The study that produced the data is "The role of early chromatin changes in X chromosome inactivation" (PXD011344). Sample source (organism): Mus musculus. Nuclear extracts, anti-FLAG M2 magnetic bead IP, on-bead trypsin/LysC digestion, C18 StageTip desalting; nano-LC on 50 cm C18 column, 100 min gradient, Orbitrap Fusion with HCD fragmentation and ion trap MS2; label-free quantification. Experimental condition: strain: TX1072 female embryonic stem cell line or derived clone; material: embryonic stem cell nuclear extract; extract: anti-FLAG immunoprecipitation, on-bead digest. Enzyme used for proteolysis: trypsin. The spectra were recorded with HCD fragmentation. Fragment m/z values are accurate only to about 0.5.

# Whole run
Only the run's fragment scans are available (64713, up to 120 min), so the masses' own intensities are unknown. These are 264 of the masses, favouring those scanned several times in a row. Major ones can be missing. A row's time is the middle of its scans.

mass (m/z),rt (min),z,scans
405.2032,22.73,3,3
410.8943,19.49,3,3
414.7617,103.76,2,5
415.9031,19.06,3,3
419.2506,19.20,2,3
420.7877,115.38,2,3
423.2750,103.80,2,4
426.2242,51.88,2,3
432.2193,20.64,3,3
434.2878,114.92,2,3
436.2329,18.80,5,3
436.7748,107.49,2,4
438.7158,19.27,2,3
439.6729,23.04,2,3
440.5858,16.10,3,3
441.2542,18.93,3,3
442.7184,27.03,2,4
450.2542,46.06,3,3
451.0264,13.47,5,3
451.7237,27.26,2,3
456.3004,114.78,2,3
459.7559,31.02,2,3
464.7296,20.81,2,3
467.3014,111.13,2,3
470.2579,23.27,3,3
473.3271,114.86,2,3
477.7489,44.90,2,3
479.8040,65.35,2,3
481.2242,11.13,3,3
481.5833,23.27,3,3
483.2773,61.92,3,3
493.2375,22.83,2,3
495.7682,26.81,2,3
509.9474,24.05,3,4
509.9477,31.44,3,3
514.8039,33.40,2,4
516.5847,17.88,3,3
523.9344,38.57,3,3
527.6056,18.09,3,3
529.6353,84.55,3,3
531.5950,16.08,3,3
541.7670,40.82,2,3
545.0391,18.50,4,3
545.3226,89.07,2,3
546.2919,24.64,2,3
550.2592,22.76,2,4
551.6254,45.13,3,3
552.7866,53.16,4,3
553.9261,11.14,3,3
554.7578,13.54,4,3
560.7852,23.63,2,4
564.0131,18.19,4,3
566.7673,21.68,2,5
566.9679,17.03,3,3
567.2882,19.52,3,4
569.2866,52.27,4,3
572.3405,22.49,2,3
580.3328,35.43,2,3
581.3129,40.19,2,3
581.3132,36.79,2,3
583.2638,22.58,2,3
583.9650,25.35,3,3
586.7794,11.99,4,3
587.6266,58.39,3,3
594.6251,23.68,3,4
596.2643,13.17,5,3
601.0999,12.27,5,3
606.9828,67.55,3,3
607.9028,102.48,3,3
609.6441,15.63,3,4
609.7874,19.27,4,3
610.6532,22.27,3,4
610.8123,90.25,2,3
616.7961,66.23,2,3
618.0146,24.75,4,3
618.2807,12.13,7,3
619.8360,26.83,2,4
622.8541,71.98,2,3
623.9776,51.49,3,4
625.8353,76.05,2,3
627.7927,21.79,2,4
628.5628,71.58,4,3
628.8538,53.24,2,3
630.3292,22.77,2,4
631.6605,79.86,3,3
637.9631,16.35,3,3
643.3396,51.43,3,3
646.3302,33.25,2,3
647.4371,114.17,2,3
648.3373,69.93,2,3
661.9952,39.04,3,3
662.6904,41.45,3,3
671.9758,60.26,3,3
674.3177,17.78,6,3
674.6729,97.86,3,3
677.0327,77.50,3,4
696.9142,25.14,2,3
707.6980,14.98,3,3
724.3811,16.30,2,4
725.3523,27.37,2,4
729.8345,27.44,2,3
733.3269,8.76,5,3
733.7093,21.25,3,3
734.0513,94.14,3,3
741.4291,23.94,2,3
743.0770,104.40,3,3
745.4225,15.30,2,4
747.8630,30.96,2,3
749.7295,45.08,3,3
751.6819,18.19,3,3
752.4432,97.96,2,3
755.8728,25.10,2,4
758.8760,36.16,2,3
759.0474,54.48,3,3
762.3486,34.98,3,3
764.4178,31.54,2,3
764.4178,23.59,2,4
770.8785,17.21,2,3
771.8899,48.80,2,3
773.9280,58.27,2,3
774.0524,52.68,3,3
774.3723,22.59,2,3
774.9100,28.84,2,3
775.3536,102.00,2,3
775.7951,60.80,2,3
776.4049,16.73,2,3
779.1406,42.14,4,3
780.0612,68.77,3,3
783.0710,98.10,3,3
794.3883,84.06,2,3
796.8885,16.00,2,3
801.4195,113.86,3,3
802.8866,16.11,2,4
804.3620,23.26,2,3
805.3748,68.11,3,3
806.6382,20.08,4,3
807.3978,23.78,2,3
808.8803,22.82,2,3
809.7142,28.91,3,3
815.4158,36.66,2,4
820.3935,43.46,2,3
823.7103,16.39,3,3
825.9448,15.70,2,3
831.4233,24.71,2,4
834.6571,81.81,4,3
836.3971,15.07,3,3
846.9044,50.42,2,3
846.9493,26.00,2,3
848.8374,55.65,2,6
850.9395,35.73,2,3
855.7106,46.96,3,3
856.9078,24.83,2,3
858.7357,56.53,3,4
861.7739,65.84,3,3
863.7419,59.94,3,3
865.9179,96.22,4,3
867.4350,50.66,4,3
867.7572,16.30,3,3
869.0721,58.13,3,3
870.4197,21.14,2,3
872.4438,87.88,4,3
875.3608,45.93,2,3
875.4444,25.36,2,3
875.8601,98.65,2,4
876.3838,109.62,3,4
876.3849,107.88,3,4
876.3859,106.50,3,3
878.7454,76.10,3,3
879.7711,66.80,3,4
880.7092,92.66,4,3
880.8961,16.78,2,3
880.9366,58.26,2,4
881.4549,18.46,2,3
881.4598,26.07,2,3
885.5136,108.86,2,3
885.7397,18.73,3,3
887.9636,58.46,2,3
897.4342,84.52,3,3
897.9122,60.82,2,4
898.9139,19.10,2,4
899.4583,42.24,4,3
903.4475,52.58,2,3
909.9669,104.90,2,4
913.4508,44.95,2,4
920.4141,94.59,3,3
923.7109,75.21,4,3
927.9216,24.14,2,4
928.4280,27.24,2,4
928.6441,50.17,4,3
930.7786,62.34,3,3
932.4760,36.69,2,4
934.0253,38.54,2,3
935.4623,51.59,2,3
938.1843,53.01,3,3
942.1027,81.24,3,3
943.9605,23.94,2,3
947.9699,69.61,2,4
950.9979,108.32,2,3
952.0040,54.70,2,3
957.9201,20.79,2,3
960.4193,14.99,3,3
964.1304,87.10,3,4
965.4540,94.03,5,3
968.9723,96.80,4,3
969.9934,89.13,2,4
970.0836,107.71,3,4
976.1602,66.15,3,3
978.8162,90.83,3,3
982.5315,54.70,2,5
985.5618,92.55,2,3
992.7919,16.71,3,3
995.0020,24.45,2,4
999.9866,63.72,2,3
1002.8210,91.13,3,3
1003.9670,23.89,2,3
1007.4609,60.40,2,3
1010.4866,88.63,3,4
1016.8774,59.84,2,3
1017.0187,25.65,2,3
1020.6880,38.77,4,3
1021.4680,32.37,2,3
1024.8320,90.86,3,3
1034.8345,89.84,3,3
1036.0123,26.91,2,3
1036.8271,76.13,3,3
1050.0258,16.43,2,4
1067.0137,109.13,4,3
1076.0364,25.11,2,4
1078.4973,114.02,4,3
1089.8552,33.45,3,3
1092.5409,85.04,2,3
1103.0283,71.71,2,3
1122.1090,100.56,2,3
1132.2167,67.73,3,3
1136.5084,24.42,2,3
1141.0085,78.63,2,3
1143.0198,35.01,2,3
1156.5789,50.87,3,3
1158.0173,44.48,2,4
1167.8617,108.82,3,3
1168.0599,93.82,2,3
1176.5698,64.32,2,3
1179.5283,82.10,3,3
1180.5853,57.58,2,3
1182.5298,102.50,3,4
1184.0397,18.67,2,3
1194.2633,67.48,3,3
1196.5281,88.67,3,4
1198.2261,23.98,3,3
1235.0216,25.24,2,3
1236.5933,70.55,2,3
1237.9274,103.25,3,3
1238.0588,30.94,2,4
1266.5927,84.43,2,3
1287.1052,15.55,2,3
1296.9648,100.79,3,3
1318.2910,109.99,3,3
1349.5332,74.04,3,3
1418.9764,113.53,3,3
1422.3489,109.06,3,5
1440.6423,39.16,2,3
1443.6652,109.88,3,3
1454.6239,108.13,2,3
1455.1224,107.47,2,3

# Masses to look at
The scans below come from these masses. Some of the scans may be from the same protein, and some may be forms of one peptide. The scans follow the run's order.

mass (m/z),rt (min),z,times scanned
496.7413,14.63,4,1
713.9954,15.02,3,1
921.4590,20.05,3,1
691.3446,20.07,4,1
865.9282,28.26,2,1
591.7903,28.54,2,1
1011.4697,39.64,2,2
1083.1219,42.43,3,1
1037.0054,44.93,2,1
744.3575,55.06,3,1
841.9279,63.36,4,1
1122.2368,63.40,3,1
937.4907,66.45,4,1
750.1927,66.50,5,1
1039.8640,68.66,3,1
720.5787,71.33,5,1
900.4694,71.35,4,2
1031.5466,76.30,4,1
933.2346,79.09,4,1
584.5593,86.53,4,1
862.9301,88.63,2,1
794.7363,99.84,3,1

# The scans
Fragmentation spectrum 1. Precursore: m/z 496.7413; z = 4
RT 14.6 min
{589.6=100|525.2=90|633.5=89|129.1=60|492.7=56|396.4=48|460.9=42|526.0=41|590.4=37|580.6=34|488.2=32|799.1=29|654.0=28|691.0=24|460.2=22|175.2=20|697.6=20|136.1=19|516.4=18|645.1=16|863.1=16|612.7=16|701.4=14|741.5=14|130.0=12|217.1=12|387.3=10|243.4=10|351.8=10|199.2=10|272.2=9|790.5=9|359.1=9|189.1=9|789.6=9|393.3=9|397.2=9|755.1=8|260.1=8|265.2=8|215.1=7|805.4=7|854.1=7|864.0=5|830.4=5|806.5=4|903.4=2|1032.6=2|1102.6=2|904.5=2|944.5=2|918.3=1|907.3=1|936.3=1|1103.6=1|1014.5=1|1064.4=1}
What it could be: no reliable match

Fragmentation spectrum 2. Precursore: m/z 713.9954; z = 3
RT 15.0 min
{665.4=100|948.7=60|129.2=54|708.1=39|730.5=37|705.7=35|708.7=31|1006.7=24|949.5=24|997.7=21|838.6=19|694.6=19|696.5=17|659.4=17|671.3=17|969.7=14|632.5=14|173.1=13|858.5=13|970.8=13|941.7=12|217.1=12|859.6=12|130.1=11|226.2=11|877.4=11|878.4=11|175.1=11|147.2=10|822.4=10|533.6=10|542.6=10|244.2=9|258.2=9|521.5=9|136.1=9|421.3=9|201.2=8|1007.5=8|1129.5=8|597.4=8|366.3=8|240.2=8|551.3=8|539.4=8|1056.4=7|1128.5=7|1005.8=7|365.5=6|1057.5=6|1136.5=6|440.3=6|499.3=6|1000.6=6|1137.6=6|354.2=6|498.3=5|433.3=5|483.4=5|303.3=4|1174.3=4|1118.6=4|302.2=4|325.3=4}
What it could be:
#1 SEPSDHSTQSPQQPSNGSLR at M+1, probability 0.40
From: Tight junction protein 1 (Tjp1, P39447), if the peptide is right
Peak labels: 175.1 (y1), 730.5 (y7), 858.5 (y8), 542.6 (y10(2+)), 217.1 (b2), 201.2 (b4(2+)), 421.3 (b8(2+)), 1056.4 (b10), 705.7 (b13(2+)), 533.6 (y10-H2O(2+)), 498.3 (b5-H2O), 1136.5 (b11-NH3), 632.5 (b12-H2O(2+)), 696.5 (b13-H2O(2+)), 969.7 (b9 or y9-NH3), 708.1 (prec-H2O(3+)), 1137.6 (b11-NH3 M+1)

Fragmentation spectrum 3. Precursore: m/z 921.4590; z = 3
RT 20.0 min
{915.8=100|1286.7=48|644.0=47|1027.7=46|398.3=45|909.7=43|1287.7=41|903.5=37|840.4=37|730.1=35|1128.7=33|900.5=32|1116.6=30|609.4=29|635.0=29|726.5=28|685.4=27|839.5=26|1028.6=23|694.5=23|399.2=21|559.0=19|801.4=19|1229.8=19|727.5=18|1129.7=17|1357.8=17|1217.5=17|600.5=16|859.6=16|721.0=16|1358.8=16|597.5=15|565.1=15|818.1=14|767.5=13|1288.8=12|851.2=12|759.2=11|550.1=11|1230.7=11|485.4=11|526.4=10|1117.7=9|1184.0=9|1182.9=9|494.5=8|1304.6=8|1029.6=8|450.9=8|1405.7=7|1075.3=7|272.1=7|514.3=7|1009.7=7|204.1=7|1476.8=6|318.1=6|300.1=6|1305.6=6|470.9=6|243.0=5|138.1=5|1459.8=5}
What it could be:
#1 NQRPSSMVSETSTAGTTSTLEAKPGPK, probability 0.99
From: Pleckstrin homology domain-containing family A member 7 (Plekha7, Q3UIL6)
Peak labels: 398.3 (y4), 526.4 (y5), 597.5 (y6), 726.5 (y7), 839.5 (y8), 470.9 (y9(2+)), 1027.7 (y10), 514.3 (y10(2+)), 1128.7 (y11), 565.1 (y11(2+)), 1229.8 (y12), 1286.7 (y13), 644.0 (y13(2+)), 1357.8 (y14), 730.1 (y15(2+)), 243.0 (b2), 801.4 (b7), 900.5 (b8), 450.9 (b8(2+)), 494.5 (b9(2+)), 1116.6 (b10), 559.0 (b10(2+)), 1217.5 (b11), 609.4 (b11(2+)), 1304.6 (b12), 1405.7 (b13), 1476.8 (b14), 767.5 (b15(2+)), 818.1 (b16(2+)), 1009.7 (y10-H2O), 635.0 (y13-H2O(2+)), 721.0 (y15-H2O(2+)), 694.5 (b13-H2O(2+)), 859.6 (b17-H2O(2+)), 550.1 (y17(3+) or b10-H2O(2+)), 1182.9 (y24(2+) or b23(2+)), 915.8 (prec-H2O(3+)), 1028.6 (y10 M+1), 1117.7 (b10 M+1), 1129.7 (y11 M+1), 1230.7 (y12 M+1), 1287.7 (y13 M+1), 1305.6 (b12 M+1), 1358.8 (y14 M+1)

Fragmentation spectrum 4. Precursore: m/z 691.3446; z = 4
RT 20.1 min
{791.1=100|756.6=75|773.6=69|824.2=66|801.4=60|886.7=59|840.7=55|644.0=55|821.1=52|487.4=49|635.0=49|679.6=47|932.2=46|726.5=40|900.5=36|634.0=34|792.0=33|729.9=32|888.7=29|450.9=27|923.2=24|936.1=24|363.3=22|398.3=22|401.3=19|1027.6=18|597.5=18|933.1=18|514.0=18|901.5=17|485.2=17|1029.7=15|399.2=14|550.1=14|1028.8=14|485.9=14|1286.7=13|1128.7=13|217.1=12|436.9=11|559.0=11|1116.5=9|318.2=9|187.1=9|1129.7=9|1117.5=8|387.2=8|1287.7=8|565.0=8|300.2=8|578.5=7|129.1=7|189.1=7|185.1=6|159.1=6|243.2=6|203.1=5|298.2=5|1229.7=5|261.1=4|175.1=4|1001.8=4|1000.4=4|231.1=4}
The same neutral mass as scan 3, at another charge and at about the same time. The peaks in common include scan 3's y7, y10, y11, y11(2+), y12, y13, y13(2+) and y15(2+).
What it could be:
#1 NQRPSSMVSETSTAGTTSTLEAKPGPK, probability 0.99
From: Pleckstrin homology domain-containing family A member 7 (Plekha7, Q3UIL6)
Peak labels: 398.3 (y4), 597.5 (y6), 726.5 (y7), 1027.6 (y10), 1128.7 (y11), 565.0 (y11(2+)), 1229.7 (y12), 1286.7 (y13), 644.0 (y13(2+)), 679.6 (y14(2+)), 729.9 (y15(2+)), 487.4 (y15(3+)), 773.6 (y16(2+)), 824.2 (y17(2+)), 888.7 (y18(2+)), 932.2 (y19(2+)), 756.6 (y23(3+)), 243.2 (b2), 801.4 (b7), 401.3 (b7(2+)), 900.5 (b8), 450.9 (b8(2+)), 1116.5 (b10), 559.0 (b10(2+)), 840.7 (b25(3+)), 129.1 (y1-H2O), 923.2 (y19-H2O(2+)), 550.1 (y17(3+) or b10-H2O(2+)), 901.5 (b8 M+1), 1028.8 (y10 M+1), 1117.5 (b10 M+1), 1129.7 (y11 M+1), 1287.7 (y13 M+1)

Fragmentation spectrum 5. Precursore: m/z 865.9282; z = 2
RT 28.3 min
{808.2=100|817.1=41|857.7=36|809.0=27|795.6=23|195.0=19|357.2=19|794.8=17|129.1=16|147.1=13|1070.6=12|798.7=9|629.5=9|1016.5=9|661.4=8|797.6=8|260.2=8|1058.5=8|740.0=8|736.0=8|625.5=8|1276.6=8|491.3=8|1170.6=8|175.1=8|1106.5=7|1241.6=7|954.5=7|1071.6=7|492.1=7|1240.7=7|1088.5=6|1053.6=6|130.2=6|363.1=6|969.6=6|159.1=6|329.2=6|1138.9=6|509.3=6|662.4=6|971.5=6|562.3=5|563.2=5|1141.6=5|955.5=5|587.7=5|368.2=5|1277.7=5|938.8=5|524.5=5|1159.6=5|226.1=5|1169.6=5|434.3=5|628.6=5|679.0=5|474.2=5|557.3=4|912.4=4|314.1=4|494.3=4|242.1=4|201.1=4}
What it could be:
#1 HGPAQAVTGTSVTS[Phospho]PIK, probability 0.95
From: Cyclin-T2 (Ccnt2, Q7TQK0)
Peak labels: 147.1 (y1), 260.2 (y2), 357.2 (y3), 625.5 (y5), 912.4 (y8), 969.6 (y9), 1070.6 (y10), 1169.6 (y11), 1240.7 (y12), 797.6 (y16(2+)), 195.0 (b2), 363.1 (b4), 491.3 (b5), 562.3 (b6), 661.4 (b7), 1106.5 (b12), 129.1 (y1-H2O), 242.1 (y2-H2O), 1053.6 (y10-NH3), 474.2 (b5-NH3), 1088.5 (b12-H2O), 1276.6 (b14-H3PO4), 817.1 (prec-H3PO4(2+)), 1277.7 (b14-H3PO4 M+1)

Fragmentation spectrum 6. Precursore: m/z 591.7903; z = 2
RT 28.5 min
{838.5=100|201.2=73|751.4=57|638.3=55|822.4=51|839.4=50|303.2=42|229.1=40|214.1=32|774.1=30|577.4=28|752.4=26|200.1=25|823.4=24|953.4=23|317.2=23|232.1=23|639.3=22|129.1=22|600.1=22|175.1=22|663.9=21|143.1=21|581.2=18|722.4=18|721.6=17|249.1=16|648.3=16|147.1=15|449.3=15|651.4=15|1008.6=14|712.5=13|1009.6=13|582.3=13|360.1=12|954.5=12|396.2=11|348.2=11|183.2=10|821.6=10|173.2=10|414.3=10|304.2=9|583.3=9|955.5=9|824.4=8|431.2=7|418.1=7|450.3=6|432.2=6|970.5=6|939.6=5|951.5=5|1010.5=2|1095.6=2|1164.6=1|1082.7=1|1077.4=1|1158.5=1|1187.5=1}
What it could be:
#1 SSGISLGYDQR, probability 0.99
From: Wilms tumor protein 1-interacting protein (Wtip, Q7TQJ8)
Peak labels: 303.2 (y2), 418.1 (y3), 581.2 (y4), 638.3 (y5), 751.4 (y6), 838.5 (y7), 951.5 (y8), 1008.6 (y9), 1095.6 (y10), 232.1 (b3), 432.2 (b5), 214.1 (b3-H2O), 414.3 (b5-H2O), 147.1 (a2), 317.2 (a4), 175.1 (b2 or y1), 639.3 (y5 M+1), 752.4 (y6 M+1), 839.4 (y7 M+1)

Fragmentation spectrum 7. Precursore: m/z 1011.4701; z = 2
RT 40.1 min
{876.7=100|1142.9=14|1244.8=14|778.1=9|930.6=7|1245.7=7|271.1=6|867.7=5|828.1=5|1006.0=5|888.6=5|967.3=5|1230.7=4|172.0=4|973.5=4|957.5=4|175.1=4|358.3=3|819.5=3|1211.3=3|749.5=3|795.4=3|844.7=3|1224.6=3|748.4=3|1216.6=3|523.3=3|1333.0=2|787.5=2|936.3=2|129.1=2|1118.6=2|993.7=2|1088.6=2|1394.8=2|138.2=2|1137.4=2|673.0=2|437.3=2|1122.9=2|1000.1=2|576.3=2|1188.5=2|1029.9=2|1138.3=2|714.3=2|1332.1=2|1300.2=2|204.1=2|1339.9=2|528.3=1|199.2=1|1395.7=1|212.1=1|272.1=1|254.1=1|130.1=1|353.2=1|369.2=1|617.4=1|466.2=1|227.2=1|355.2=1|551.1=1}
What it could be:
#1 NGVPPYGLGEQN[Deamidated]GTNGYQR, probability 0.80
#2 NGVPPYGLGEQ[Deamidated]NGTNGYQR, probability 0.10
#3 NGVPPYGLGEQNGTN[Deamidated]GYQR, probability 0.10
From: Pleckstrin homology domain-containing family A member 7 (Plekha7, Q3UIL6)
Peak labels (best match): 175.1 (y1), 523.3 (y4), 795.4 (y7), 1224.6 (y11), 828.1 (y15(2+)), 876.7 (y16(2+)), 172.0 (b2), 271.1 (b3)

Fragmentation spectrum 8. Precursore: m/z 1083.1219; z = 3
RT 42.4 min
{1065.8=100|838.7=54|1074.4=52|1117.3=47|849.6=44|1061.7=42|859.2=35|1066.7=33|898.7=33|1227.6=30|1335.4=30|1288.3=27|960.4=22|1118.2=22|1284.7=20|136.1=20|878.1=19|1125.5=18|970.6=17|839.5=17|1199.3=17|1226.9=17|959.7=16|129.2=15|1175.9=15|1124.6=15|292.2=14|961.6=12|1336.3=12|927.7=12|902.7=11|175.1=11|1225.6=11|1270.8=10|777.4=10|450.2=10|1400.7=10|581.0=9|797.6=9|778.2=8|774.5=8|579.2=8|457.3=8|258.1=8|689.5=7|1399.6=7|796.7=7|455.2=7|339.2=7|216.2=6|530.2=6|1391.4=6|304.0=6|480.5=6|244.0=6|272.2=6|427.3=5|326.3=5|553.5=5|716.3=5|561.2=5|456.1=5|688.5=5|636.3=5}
What it could be:
#1 ASYQETDGYCPDLEPSDSEAEGEGSKETPR, probability 0.99
From: Protein Jade-3 (Jade3, Q6IE82)
Peak labels: 175.1 (y1), 272.2 (y2), 774.5 (y7), 960.4 (y9), 581.0 (y11(2+)), 838.7 (y16(2+)), 902.7 (y17(2+)), 959.7 (y18(2+)), 1065.8 (y20(2+)), 1117.3 (y21(2+)), 1226.9 (y23(2+)), 1284.7 (y24(2+)), 1335.4 (y25(2+)), 1399.6 (y26(2+)), 450.2 (b4), 579.2 (b5), 304.0 (b3-H2O), 561.2 (b5-H2O), 777.4 (b7-H2O), 927.7 (b17-H2O(2+) or y26-H2O(3+)), 136.1 (Imm-Y), 961.6 (y9 M+1)

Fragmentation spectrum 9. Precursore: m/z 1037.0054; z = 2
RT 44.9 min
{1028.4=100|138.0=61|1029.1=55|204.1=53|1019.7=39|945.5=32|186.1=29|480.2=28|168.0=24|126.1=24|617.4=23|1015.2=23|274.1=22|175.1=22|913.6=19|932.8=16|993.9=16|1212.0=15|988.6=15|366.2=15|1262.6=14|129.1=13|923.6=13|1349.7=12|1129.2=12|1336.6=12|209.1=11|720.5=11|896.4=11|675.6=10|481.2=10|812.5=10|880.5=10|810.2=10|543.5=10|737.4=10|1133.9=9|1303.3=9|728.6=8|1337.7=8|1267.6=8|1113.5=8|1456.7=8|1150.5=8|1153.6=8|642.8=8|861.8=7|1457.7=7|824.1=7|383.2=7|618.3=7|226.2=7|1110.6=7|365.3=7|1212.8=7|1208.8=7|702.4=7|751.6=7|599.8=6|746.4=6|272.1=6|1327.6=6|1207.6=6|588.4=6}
What it could be:
#1 AHRDGTVWQLYEWQQR, probability 0.99
From: Pleckstrin homology domain-containing family A member 7 (Plekha7, Q3UIL6)
Peak labels: 175.1 (y1), 617.4 (y4), 746.4 (y5), 1150.5 (y8), 1336.6 (y9), 932.8 (y14(2+)), 209.1 (b2), 365.3 (b3), 480.2 (b4), 737.4 (b7), 923.6 (b8), 1327.6 (b11), 1456.7 (b12), 720.5 (b7-NH3), 1028.4 (prec-H2O(2+)), 481.2 (b4 M+1), 618.3 (y4 M+1), 1337.7 (y9 M+1), 1457.7 (b12 M+1)

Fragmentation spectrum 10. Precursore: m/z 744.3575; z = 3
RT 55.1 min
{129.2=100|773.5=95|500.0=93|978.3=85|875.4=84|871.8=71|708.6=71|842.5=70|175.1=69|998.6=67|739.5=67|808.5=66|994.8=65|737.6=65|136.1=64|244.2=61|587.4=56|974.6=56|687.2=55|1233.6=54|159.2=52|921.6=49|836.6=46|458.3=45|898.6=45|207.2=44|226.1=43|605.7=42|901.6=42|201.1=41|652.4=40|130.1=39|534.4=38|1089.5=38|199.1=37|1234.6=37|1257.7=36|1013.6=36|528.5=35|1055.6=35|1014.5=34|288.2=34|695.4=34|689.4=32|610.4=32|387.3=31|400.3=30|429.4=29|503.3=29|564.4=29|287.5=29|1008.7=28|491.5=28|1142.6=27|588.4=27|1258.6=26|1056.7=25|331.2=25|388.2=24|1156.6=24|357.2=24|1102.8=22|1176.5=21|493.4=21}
What it could be:
#1 TRQENDMVDSGPQWEAVLR, probability 0.99
From: Band 4.1-like protein 4A (Epb41l4a, P52963)
Peak labels: 175.1 (y1), 288.2 (y2), 387.3 (y3), 458.3 (y4), 587.4 (y5), 773.5 (y6), 901.6 (y7), 998.6 (y8), 500.0 (y8(2+)), 1055.6 (y9), 528.5 (y9(2+)), 1142.6 (y10), 1257.7 (y11), 875.4 (b7), 974.6 (b8), 1089.5 (b9), 1176.5 (b10), 1233.6 (b11), 429.4 (b7-H2O(2+)), 159.2 (Imm-W), 588.4 (y5 M+1), 1056.7 (y9 M+1), 1234.6 (b11 M+1), 1258.6 (y11 M+1)

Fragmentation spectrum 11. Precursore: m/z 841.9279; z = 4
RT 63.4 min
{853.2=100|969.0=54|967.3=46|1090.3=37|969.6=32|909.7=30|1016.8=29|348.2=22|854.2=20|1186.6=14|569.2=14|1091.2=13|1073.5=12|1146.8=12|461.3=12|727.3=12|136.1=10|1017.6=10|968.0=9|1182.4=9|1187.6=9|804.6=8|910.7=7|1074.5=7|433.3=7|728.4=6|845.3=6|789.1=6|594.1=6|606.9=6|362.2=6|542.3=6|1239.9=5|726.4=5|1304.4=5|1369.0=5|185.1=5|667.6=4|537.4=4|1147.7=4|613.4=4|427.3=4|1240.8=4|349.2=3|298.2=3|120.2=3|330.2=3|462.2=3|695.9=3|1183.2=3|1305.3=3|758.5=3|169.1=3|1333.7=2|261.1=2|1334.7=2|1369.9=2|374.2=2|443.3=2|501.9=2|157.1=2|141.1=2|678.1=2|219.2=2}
What it could be:
#1 SPYLPAEEDALFVDLPGGPRGQQAQPQRAEK, probability 0.99
From: Pleckstrin homology domain-containing family A member 7 (Plekha7, Q3UIL6)
Peak labels: 804.6 (y15(2+)), 853.2 (y16(2+)), 569.2 (y16(3+)), 909.7 (y17(2+)), 967.3 (y18(2+)), 1016.8 (y19(2+)), 1090.3 (y20(2+)), 727.3 (y20(3+)), 1182.4 (y22(2+)), 1239.9 (y23(2+)), 1304.4 (y24(2+)), 1369.0 (y25(2+)), 969.0 (y27(3+)), 185.1 (b2), 348.2 (b3), 461.3 (b4), 758.5 (b7), 1073.5 (b10), 1186.6 (b11), 1333.7 (b12), 613.4 (y5-H2O), 443.3 (b4-H2O), 157.1 (a2), 433.3 (a4), 1146.8 (y21(2+) or b22-H2O(2+)), 120.2 (Imm-F), 136.1 (Imm-Y), 462.2 (b4 M+1), 1074.5 (b10 M+1), 1187.6 (b11 M+1), 1334.7 (b12 M+1)

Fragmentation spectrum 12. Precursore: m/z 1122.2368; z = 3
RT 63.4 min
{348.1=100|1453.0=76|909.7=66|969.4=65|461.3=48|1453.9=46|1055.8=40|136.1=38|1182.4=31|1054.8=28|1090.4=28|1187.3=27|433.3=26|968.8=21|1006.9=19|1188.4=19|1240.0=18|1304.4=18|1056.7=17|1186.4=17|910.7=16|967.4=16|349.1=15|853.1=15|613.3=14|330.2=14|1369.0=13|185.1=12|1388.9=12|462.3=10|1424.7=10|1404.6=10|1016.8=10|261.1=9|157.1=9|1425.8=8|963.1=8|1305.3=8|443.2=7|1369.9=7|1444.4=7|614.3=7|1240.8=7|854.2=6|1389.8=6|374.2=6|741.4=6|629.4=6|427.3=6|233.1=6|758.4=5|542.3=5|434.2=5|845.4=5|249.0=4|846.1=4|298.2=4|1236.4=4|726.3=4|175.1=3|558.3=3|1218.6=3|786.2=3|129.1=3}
The same neutral mass as scan 11, at another charge and at about the same time. The peaks in common include scan 11's y17(2+), y18(2+), y19(2+), y20(2+), y22(2+), y23(2+), y24(2+) and y25(2+).
What it could be:
#1 SPYLPAEEDALFVDLPGGPRGQQAQPQRAEK, probability 0.99
From: Pleckstrin homology domain-containing family A member 7 (Plekha7, Q3UIL6)
Peak labels: 1055.8 (y9), 853.1 (y16(2+)), 909.7 (y17(2+)), 967.4 (y18(2+)), 1016.8 (y19(2+)), 1090.4 (y20(2+)), 1182.4 (y22(2+)), 1240.0 (y23(2+)), 1304.4 (y24(2+)), 1369.0 (y25(2+)), 1453.0 (y27(2+)), 185.1 (b2), 348.1 (b3), 461.3 (b4), 558.3 (b5), 629.4 (b6), 758.4 (b7), 1186.4 (b11), 129.1 (y1-H2O), 613.3 (y5-H2O), 443.2 (b4-H2O), 157.1 (a2), 433.3 (a4), 330.2 (b3-H2O or y3-NH3), 1006.9 (y28(3+) or b28(3+)), 1404.6 (y26(2+) or a13), 136.1 (Imm-Y), 462.3 (b4 M+1), 1056.7 (y9 M+1)

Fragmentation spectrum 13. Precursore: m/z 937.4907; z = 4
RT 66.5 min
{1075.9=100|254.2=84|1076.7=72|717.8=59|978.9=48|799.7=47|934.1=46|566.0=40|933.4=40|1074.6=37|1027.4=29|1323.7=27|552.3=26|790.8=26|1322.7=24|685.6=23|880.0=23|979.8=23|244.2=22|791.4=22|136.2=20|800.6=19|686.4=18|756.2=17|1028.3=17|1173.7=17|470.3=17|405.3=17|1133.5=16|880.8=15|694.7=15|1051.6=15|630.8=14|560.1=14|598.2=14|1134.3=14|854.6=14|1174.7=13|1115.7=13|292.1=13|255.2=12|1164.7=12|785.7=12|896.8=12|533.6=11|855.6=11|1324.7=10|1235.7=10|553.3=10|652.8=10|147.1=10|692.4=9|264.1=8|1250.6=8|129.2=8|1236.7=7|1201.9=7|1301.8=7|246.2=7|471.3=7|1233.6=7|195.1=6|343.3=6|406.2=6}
What it could be:
#1 QYLSSHSSVFNHPLPPPPPVTYQVGYGHLSTLVK, probability 0.90
From: Cyclin-T2 (Ccnt2, Q7TQK0)
Peak labels: 147.1 (y1), 246.2 (y2), 854.6 (y8), 1074.6 (y10), 1173.7 (y11), 1301.8 (y12), 978.9 (y18(2+)), 652.8 (y18(3+)), 1027.4 (y19(2+)), 1075.9 (y20(2+)), 717.8 (y20(3+)), 292.1 (b2), 405.3 (b3), 1250.6 (b11), 799.7 (b14(2+)), 896.8 (b16(2+)), 129.2 (y1-H2O), 1233.6 (b11-NH3), 264.1 (a2), 933.4 (prec-H2O(4+)), 136.2 (Imm-Y), 406.2 (b3 M+1), 1174.7 (y11 M+1)

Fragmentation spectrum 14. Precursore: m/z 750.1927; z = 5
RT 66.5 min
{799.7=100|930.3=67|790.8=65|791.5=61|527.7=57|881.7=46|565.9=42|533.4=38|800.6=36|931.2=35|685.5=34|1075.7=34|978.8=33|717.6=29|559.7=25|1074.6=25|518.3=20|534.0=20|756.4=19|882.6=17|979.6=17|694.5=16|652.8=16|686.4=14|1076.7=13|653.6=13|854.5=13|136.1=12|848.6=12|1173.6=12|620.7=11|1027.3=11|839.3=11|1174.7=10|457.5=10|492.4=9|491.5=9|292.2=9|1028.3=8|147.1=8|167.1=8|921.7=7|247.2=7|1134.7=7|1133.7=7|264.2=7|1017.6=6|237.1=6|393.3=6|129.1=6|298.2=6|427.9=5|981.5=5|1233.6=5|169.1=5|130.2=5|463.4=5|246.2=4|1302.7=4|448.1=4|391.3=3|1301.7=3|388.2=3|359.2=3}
The same neutral mass as scan 13, in a different charge state and at about the same time. The peaks in common include that scan's y10, y11, y12, y18(2+), y18(3+), y19(2+), y20(2+) and y20(3+).
What it could be:
#1 QYLSSHSSVFNHPLPPPPPVTYQVGYGHLSTLVK, probability 0.90
From: Cyclin-T2 (Ccnt2, Q7TQK0)
Peak labels: 147.1 (y1), 246.2 (y2), 359.2 (y3), 854.5 (y8), 427.9 (y8(2+)), 1017.6 (y9), 1074.6 (y10), 1173.6 (y11), 1301.7 (y12), 881.7 (y16(2+)), 930.3 (y17(2+)), 620.7 (y17(3+)), 978.8 (y18(2+)), 652.8 (y18(3+)), 1027.3 (y19(2+)), 1075.7 (y20(2+)), 717.6 (y20(3+)), 292.2 (b2), 492.4 (b4), 694.5 (b12(2+)), 799.7 (b14(2+)), 129.1 (y1-H2O), 388.2 (b3-NH3), 1233.6 (b11-NH3), 264.2 (a2), 685.5 (y19(3+) or b12-H2O(2+)), 136.1 (Imm-Y), 1174.7 (y11 M+1)

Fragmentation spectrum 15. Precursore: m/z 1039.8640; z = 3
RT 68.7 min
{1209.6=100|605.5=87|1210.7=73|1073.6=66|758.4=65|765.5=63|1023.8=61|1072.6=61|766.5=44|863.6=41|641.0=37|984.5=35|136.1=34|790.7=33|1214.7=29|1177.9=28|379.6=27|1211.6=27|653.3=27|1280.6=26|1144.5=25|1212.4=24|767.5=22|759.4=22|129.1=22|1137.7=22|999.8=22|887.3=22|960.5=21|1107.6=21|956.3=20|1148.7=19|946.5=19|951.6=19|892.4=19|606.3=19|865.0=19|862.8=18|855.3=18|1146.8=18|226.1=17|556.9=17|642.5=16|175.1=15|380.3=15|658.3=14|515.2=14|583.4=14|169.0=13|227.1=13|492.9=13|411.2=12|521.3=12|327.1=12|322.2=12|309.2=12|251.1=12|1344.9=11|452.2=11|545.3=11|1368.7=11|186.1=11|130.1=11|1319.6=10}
What it could be:
#1 HIAPAFQPPLPPTDGNALAPAGPEPPSQSSR, probability 0.90
From: Rho GTPase-activating protein 17 (Arhgap17, Q3UIA2)
Peak labels: 175.1 (y1), 758.4 (y7), 984.5 (y9), 492.9 (y9(2+)), 521.3 (y10(2+)), 556.9 (y11(2+)), 1209.6 (y12), 605.5 (y12(2+)), 1280.6 (y13), 641.0 (y13(2+)), 1023.8 (y21(2+)), 251.1 (b2), 322.2 (b3), 765.5 (b7), 1072.6 (b10), 946.5 (b19-NH3(2+) or b19-H2O(2+)), 759.4 (y7 M+1), 1210.7 (y12 M+1)

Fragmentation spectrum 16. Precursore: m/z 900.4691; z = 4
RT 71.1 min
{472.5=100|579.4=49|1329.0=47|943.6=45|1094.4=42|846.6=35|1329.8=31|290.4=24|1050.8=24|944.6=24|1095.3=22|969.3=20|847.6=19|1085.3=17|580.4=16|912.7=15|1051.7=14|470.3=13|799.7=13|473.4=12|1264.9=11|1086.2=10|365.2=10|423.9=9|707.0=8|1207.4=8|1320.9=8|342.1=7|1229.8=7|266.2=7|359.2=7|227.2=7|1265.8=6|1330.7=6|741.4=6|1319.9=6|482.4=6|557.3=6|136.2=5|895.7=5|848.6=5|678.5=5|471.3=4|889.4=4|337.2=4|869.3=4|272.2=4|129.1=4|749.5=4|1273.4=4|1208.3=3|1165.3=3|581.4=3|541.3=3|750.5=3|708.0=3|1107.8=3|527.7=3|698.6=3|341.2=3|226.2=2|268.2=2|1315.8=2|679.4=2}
What it could be:
#1 AKPQAEDEAPPRPPLPELYSPEDQPPAVPPLPR, probability 0.99
From: Pleckstrin homology domain-containing family A member 7 (Plekha7, Q3UIL6)
Peak labels: 272.2 (y2), 482.4 (y4), 579.4 (y5), 290.4 (y5(2+)), 678.5 (y6), 749.5 (y7), 846.6 (y8), 423.9 (y8(2+)), 943.6 (y9), 472.5 (y9(2+)), 1315.8 (y12), 707.0 (y13(2+)), 869.3 (b8), 799.7 (b15(2+)), 912.7 (b17(2+)), 969.3 (b18(2+)), 1050.8 (b19(2+)), 1094.4 (b20(2+)), 1207.4 (b22(2+)), 1264.9 (b23(2+)), 1329.0 (b24(2+)), 1085.3 (b20-H2O(2+)), 136.2 (Imm-Y), 580.4 (y5 M+1), 679.4 (y6 M+1), 847.6 (y8 M+1), 944.6 (y9 M+1)

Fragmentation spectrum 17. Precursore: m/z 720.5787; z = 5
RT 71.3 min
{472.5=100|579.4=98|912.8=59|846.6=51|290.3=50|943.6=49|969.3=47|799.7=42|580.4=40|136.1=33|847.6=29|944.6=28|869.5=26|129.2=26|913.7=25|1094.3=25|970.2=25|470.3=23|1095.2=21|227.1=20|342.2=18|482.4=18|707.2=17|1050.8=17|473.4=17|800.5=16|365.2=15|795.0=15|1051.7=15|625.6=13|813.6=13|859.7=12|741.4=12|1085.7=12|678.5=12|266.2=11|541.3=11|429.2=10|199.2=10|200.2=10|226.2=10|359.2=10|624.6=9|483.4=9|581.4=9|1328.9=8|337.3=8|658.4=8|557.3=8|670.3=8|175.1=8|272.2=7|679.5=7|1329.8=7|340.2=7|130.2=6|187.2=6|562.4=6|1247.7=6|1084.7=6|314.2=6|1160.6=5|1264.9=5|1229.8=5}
Same neutral mass as scan 16, in a different charge state and at about the same time. Shared peaks include that scan's y4, y5, y5(2+), y6, y8, y9, y9(2+) and y13(2+).
What it could be:
#1 AKPQAEDEAPPRPPLPELYSPEDQPPAVPPLPR, probability 0.99
From: Pleckstrin homology domain-containing family A member 7 (Plekha7, Q3UIL6)
Peak labels: 175.1 (y1), 272.2 (y2), 482.4 (y4), 579.4 (y5), 290.3 (y5(2+)), 678.5 (y6), 846.6 (y8), 943.6 (y9), 472.5 (y9(2+)), 658.4 (y12(2+)), 707.2 (y13(2+)), 869.5 (b8), 799.7 (b15(2+)), 912.8 (b17(2+)), 969.3 (b18(2+)), 1050.8 (b19(2+)), 1094.3 (b20(2+)), 1264.9 (b23(2+)), 1328.9 (b24(2+)), 562.4 (y5-NH3), 136.1 (Imm-Y), 580.4 (y5 M+1), 847.6 (y8 M+1), 944.6 (y9 M+1)

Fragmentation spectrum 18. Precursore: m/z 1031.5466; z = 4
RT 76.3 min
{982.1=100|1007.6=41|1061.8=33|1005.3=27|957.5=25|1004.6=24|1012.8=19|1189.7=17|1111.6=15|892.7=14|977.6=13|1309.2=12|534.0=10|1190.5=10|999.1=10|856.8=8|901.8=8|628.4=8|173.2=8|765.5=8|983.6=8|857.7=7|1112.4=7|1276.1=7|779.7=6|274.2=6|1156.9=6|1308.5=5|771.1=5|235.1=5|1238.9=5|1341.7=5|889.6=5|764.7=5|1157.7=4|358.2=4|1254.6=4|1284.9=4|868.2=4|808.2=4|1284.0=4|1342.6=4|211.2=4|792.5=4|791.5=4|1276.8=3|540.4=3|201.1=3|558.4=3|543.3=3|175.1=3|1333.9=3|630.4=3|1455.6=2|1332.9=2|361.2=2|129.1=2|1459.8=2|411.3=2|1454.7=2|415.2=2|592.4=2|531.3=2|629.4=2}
What it could be:
#1 TVPLFPHPSVPSLSPTESKPALQPSPPTS[Phospho]PVRTPLEVR, probability 0.75
#2 TVPLFPHPSVPSLSPTESKPALQPSPPTSPVRT[Phospho]PLEVR, probability 0.10
#3 TVPLFPHPSVPSLSPTESKPALQPSPPT[Phospho]SPVRTPLEVR, probability 0.05
#4 TVPLFPHPSVPSLSPTESKPALQPS[Phospho]PPTSPVRTPLEVR, probability 0.05
From: Pleckstrin homology domain-containing family A member 7 (Plekha7, Q3UIL6)
Peak labels (best match): 175.1 (y1), 274.2 (y2), 534.0 (y9(2+)), 977.6 (y17(2+)), 1061.8 (y19(2+)), 1332.9 (y24(2+)), 1111.6 (y31(3+)), 1189.7 (y33(3+)), 201.1 (b2), 411.3 (b4), 558.4 (b5), 792.5 (b7), 889.6 (b8), 630.4 (b12(2+)), 1459.8 (b14), 1254.6 (b24(2+)), 1333.9 (y12-H3PO4), 1012.8 (y19-H3PO4(2+)), 540.4 (b5-H2O), 173.2 (a2), 856.8 (y23(3+) or y15(2+))

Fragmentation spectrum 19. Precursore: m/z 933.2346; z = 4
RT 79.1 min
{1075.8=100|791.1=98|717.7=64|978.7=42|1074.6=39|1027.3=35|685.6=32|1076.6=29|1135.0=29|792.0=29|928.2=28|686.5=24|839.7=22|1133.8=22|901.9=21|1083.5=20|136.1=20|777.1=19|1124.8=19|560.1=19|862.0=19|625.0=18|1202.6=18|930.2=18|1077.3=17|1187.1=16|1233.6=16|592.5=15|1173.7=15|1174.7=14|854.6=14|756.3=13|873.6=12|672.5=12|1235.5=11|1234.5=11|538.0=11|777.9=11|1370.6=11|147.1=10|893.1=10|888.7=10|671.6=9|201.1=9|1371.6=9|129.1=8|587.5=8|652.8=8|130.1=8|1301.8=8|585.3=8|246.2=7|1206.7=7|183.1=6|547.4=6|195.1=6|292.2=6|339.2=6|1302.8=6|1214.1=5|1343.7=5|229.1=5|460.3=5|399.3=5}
Against scan 14, this peptide measures about 17.02 Da lighter. The peaks in common include scan 14's y11, y12, y17(2+), y18(2+), y18(3+), y19(2+), y20(2+) and y20(3+). Moved by the same mass, divided by the ion's charge: that scan's b14(2+) to 791.1.
What it could be:
#1 [Gln->pyro-Glu]-QYLSSHSSVFNHPLPPPPPVTYQVGYGHLSTLVK, probability 0.99
From: Cyclin-T2 (Ccnt2, Q7TQK0)
Peak labels: 147.1 (y1), 246.2 (y2), 460.3 (y4), 547.4 (y5), 399.3 (y7(2+)), 854.6 (y8), 1074.6 (y10), 538.0 (y10(2+)), 1173.7 (y11), 587.5 (y11(2+)), 1301.8 (y12), 930.2 (y17(2+)), 978.7 (y18(2+)), 652.8 (y18(3+)), 1027.3 (y19(2+)), 1075.8 (y20(2+)), 717.7 (y20(3+)), 1233.6 (b11), 1370.6 (b12), 791.1 (b14(2+)), 839.7 (b15(2+)), 625.0 (b17(3+)), 1083.5 (b20(2+)), 1133.8 (b21(2+)), 756.3 (b21(3+)), 129.1 (y1-H2O), 229.1 (y2-NH3), 1124.8 (b31(3+) or b21-H2O(2+)), 136.1 (Imm-Y), 1174.7 (y11 M+1), 1234.5 (b11 M+1), 1302.8 (y12 M+1), 1371.6 (b12 M+1)

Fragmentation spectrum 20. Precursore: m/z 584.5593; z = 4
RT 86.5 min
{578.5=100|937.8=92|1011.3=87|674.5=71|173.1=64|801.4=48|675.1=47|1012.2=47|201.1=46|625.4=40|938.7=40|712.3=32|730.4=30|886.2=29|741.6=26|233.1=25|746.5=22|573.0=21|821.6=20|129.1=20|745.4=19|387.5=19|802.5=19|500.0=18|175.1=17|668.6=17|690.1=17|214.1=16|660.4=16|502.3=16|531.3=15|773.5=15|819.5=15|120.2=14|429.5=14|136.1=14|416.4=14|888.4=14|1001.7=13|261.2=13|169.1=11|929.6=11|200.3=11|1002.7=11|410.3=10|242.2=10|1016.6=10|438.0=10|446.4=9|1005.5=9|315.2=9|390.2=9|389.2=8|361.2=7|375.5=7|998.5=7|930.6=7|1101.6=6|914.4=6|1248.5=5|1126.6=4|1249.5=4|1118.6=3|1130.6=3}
What it could be:
#1 LSIFCEQDRILQDLEDKIR at M+1, probability 0.99
From: Pleckstrin homology domain-containing family A member 7 (Plekha7, Q3UIL6)
Peak labels: 175.1 (y1), 416.4 (y3), 531.3 (y4), 660.4 (y5), 773.5 (y6), 387.5 (y6(2+)), 888.4 (y7), 1016.6 (y8), 821.6 (y13(2+)), 886.2 (y14(2+)), 937.8 (y15(2+)), 625.4 (y15(3+)), 1011.3 (y16(2+)), 674.5 (y16(3+)), 712.3 (y17(3+)), 201.1 (b2), 998.5 (y8-H2O), 173.1 (a2), 120.2 (Imm-F)

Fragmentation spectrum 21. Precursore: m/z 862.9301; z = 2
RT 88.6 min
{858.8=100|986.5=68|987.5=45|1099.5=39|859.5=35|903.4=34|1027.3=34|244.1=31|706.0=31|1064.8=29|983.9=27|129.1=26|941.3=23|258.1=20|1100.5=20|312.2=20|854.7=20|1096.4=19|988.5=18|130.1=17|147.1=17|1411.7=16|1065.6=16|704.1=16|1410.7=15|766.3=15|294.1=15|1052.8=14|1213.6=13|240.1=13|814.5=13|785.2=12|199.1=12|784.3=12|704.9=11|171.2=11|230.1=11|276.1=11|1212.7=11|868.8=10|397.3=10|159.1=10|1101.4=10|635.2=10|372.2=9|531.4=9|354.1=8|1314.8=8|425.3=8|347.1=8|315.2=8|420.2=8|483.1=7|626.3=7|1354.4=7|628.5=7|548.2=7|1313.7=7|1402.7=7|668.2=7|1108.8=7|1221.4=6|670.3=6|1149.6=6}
What it could be:
#1 GWAPTLIGYSMQGLCK, probability 0.99
From: Solute carrier family 25 member 3 (Slc25a3, Q8VEM8)
Peak labels: 147.1 (y1), 420.2 (y4), 548.2 (y5), 766.3 (y7), 986.5 (y9), 1099.5 (y10), 1212.7 (y11), 1313.7 (y12), 1410.7 (y13), 706.0 (y13(2+)), 244.1 (b2), 315.2 (b3), 626.3 (b6), 129.1 (y1-H2O), 531.4 (y5-NH3), 1149.6 (a11), 159.1 (Imm-W), 987.5 (y9 M+1), 1100.5 (y10 M+1), 1411.7 (y13 M+1)

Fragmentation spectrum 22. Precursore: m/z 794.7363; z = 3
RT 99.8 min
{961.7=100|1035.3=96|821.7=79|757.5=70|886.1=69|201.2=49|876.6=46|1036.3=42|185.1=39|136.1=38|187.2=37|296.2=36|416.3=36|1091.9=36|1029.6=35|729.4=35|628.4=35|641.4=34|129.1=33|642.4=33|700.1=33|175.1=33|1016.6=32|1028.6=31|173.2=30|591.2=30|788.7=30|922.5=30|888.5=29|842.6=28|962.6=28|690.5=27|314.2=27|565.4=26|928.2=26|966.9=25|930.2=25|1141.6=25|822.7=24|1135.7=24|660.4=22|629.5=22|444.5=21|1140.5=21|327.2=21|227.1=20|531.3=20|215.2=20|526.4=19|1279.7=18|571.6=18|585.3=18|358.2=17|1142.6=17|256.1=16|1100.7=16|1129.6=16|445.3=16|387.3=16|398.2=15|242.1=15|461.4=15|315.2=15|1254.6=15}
What it could be:
#1 LSIFC[Trioxidation]EQDRILQDLEDKIR, probability 0.90
From: Pleckstrin homology domain-containing family A member 7 (Plekha7, Q3UIL6)
Peak labels: 175.1 (y1), 416.3 (y3), 531.3 (y4), 660.4 (y5), 387.3 (y6(2+)), 888.5 (y7), 1016.6 (y8), 1129.6 (y9), 565.4 (y9(2+)), 700.1 (y11(2+)), 757.5 (y12(2+)), 821.7 (y13(2+)), 886.1 (y14(2+)), 591.2 (y14(3+)), 961.7 (y15(2+)), 641.4 (y15(3+)), 1035.3 (y16(2+)), 690.5 (y16(3+)), 1091.9 (y17(2+)), 201.2 (b2), 314.2 (b3), 461.4 (b4), 1140.5 (b9), 296.2 (b3-H2O), 173.2 (a2), 788.7 (prec-H2O(3+))

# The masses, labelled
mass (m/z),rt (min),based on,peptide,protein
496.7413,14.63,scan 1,unknown,-
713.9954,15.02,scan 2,SEPSDHSTQSPQQPSNGSLR at M+1 (only a guess),"Tjp1, if the peptide is right"
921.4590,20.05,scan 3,NQRPSSMVSETSTAGTTSTLEAKPGPK,Plekha7
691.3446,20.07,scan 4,NQRPSSMVSETSTAGTTSTLEAKPGPK,Plekha7
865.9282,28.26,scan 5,HGPAQAVTGTSVTS[Phospho]PIK,Ccnt2
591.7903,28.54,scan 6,SSGISLGYDQR,Wtip
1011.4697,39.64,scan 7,NGVPPYGLGEQN[Deamidated]GTNGYQR (site uncertain),Plekha7
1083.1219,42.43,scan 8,ASYQETDGYCPDLEPSDSEAEGEGSKETPR,Jade3
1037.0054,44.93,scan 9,AHRDGTVWQLYEWQQR,Plekha7
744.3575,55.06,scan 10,TRQENDMVDSGPQWEAVLR,Epb41l4a
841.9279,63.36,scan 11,SPYLPAEEDALFVDLPGGPRGQQAQPQRAEK,Plekha7
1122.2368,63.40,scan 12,SPYLPAEEDALFVDLPGGPRGQQAQPQRAEK,Plekha7
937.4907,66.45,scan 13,QYLSSHSSVFNHPLPPPPPVTYQVGYGHLSTLVK,Ccnt2
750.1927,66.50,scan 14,QYLSSHSSVFNHPLPPPPPVTYQVGYGHLSTLVK,Ccnt2
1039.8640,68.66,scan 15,HIAPAFQPPLPPTDGNALAPAGPEPPSQSSR,Arhgap17
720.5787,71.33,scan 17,AKPQAEDEAPPRPPLPELYSPEDQPPAVPPLPR,Plekha7
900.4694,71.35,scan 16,AKPQAEDEAPPRPPLPELYSPEDQPPAVPPLPR,Plekha7
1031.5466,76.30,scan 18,TVPLFPHPSVPSLSPTESKPALQPSPPTS[Phospho]PVRTPLEVR (site uncertain),Plekha7
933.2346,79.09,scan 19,[Gln->pyro-Glu]-QYLSSHSSVFNHPLPPPPPVTYQVGYGHLSTLVK,Ccnt2
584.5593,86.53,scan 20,LSIFCEQDRILQDLEDKIR at M+1,Plekha7
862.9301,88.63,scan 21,GWAPTLIGYSMQGLCK,Slc25a3
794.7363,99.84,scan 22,LSIFC[Trioxidation]EQDRILQDLEDKIR,Plekha7

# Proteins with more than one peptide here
- Scans 3, 4, 7, 9, 11, 12, 16, 17, 18, 20 and 22: 7 peptides of Pleckstrin homology domain-containing family A member 7 (Plekha7, Q3UIL6). These scans cover residues 112-138, 362-411, 511-526, 692-710, 840-877 and 908-940 of its 1118 residues.
- Scans 5, 13, 14 and 19: 2 peptides of Cyclin-T2 (Ccnt2, Q7TQK0). These scans cover residues 464-480 and 646-679 of its 723 residues.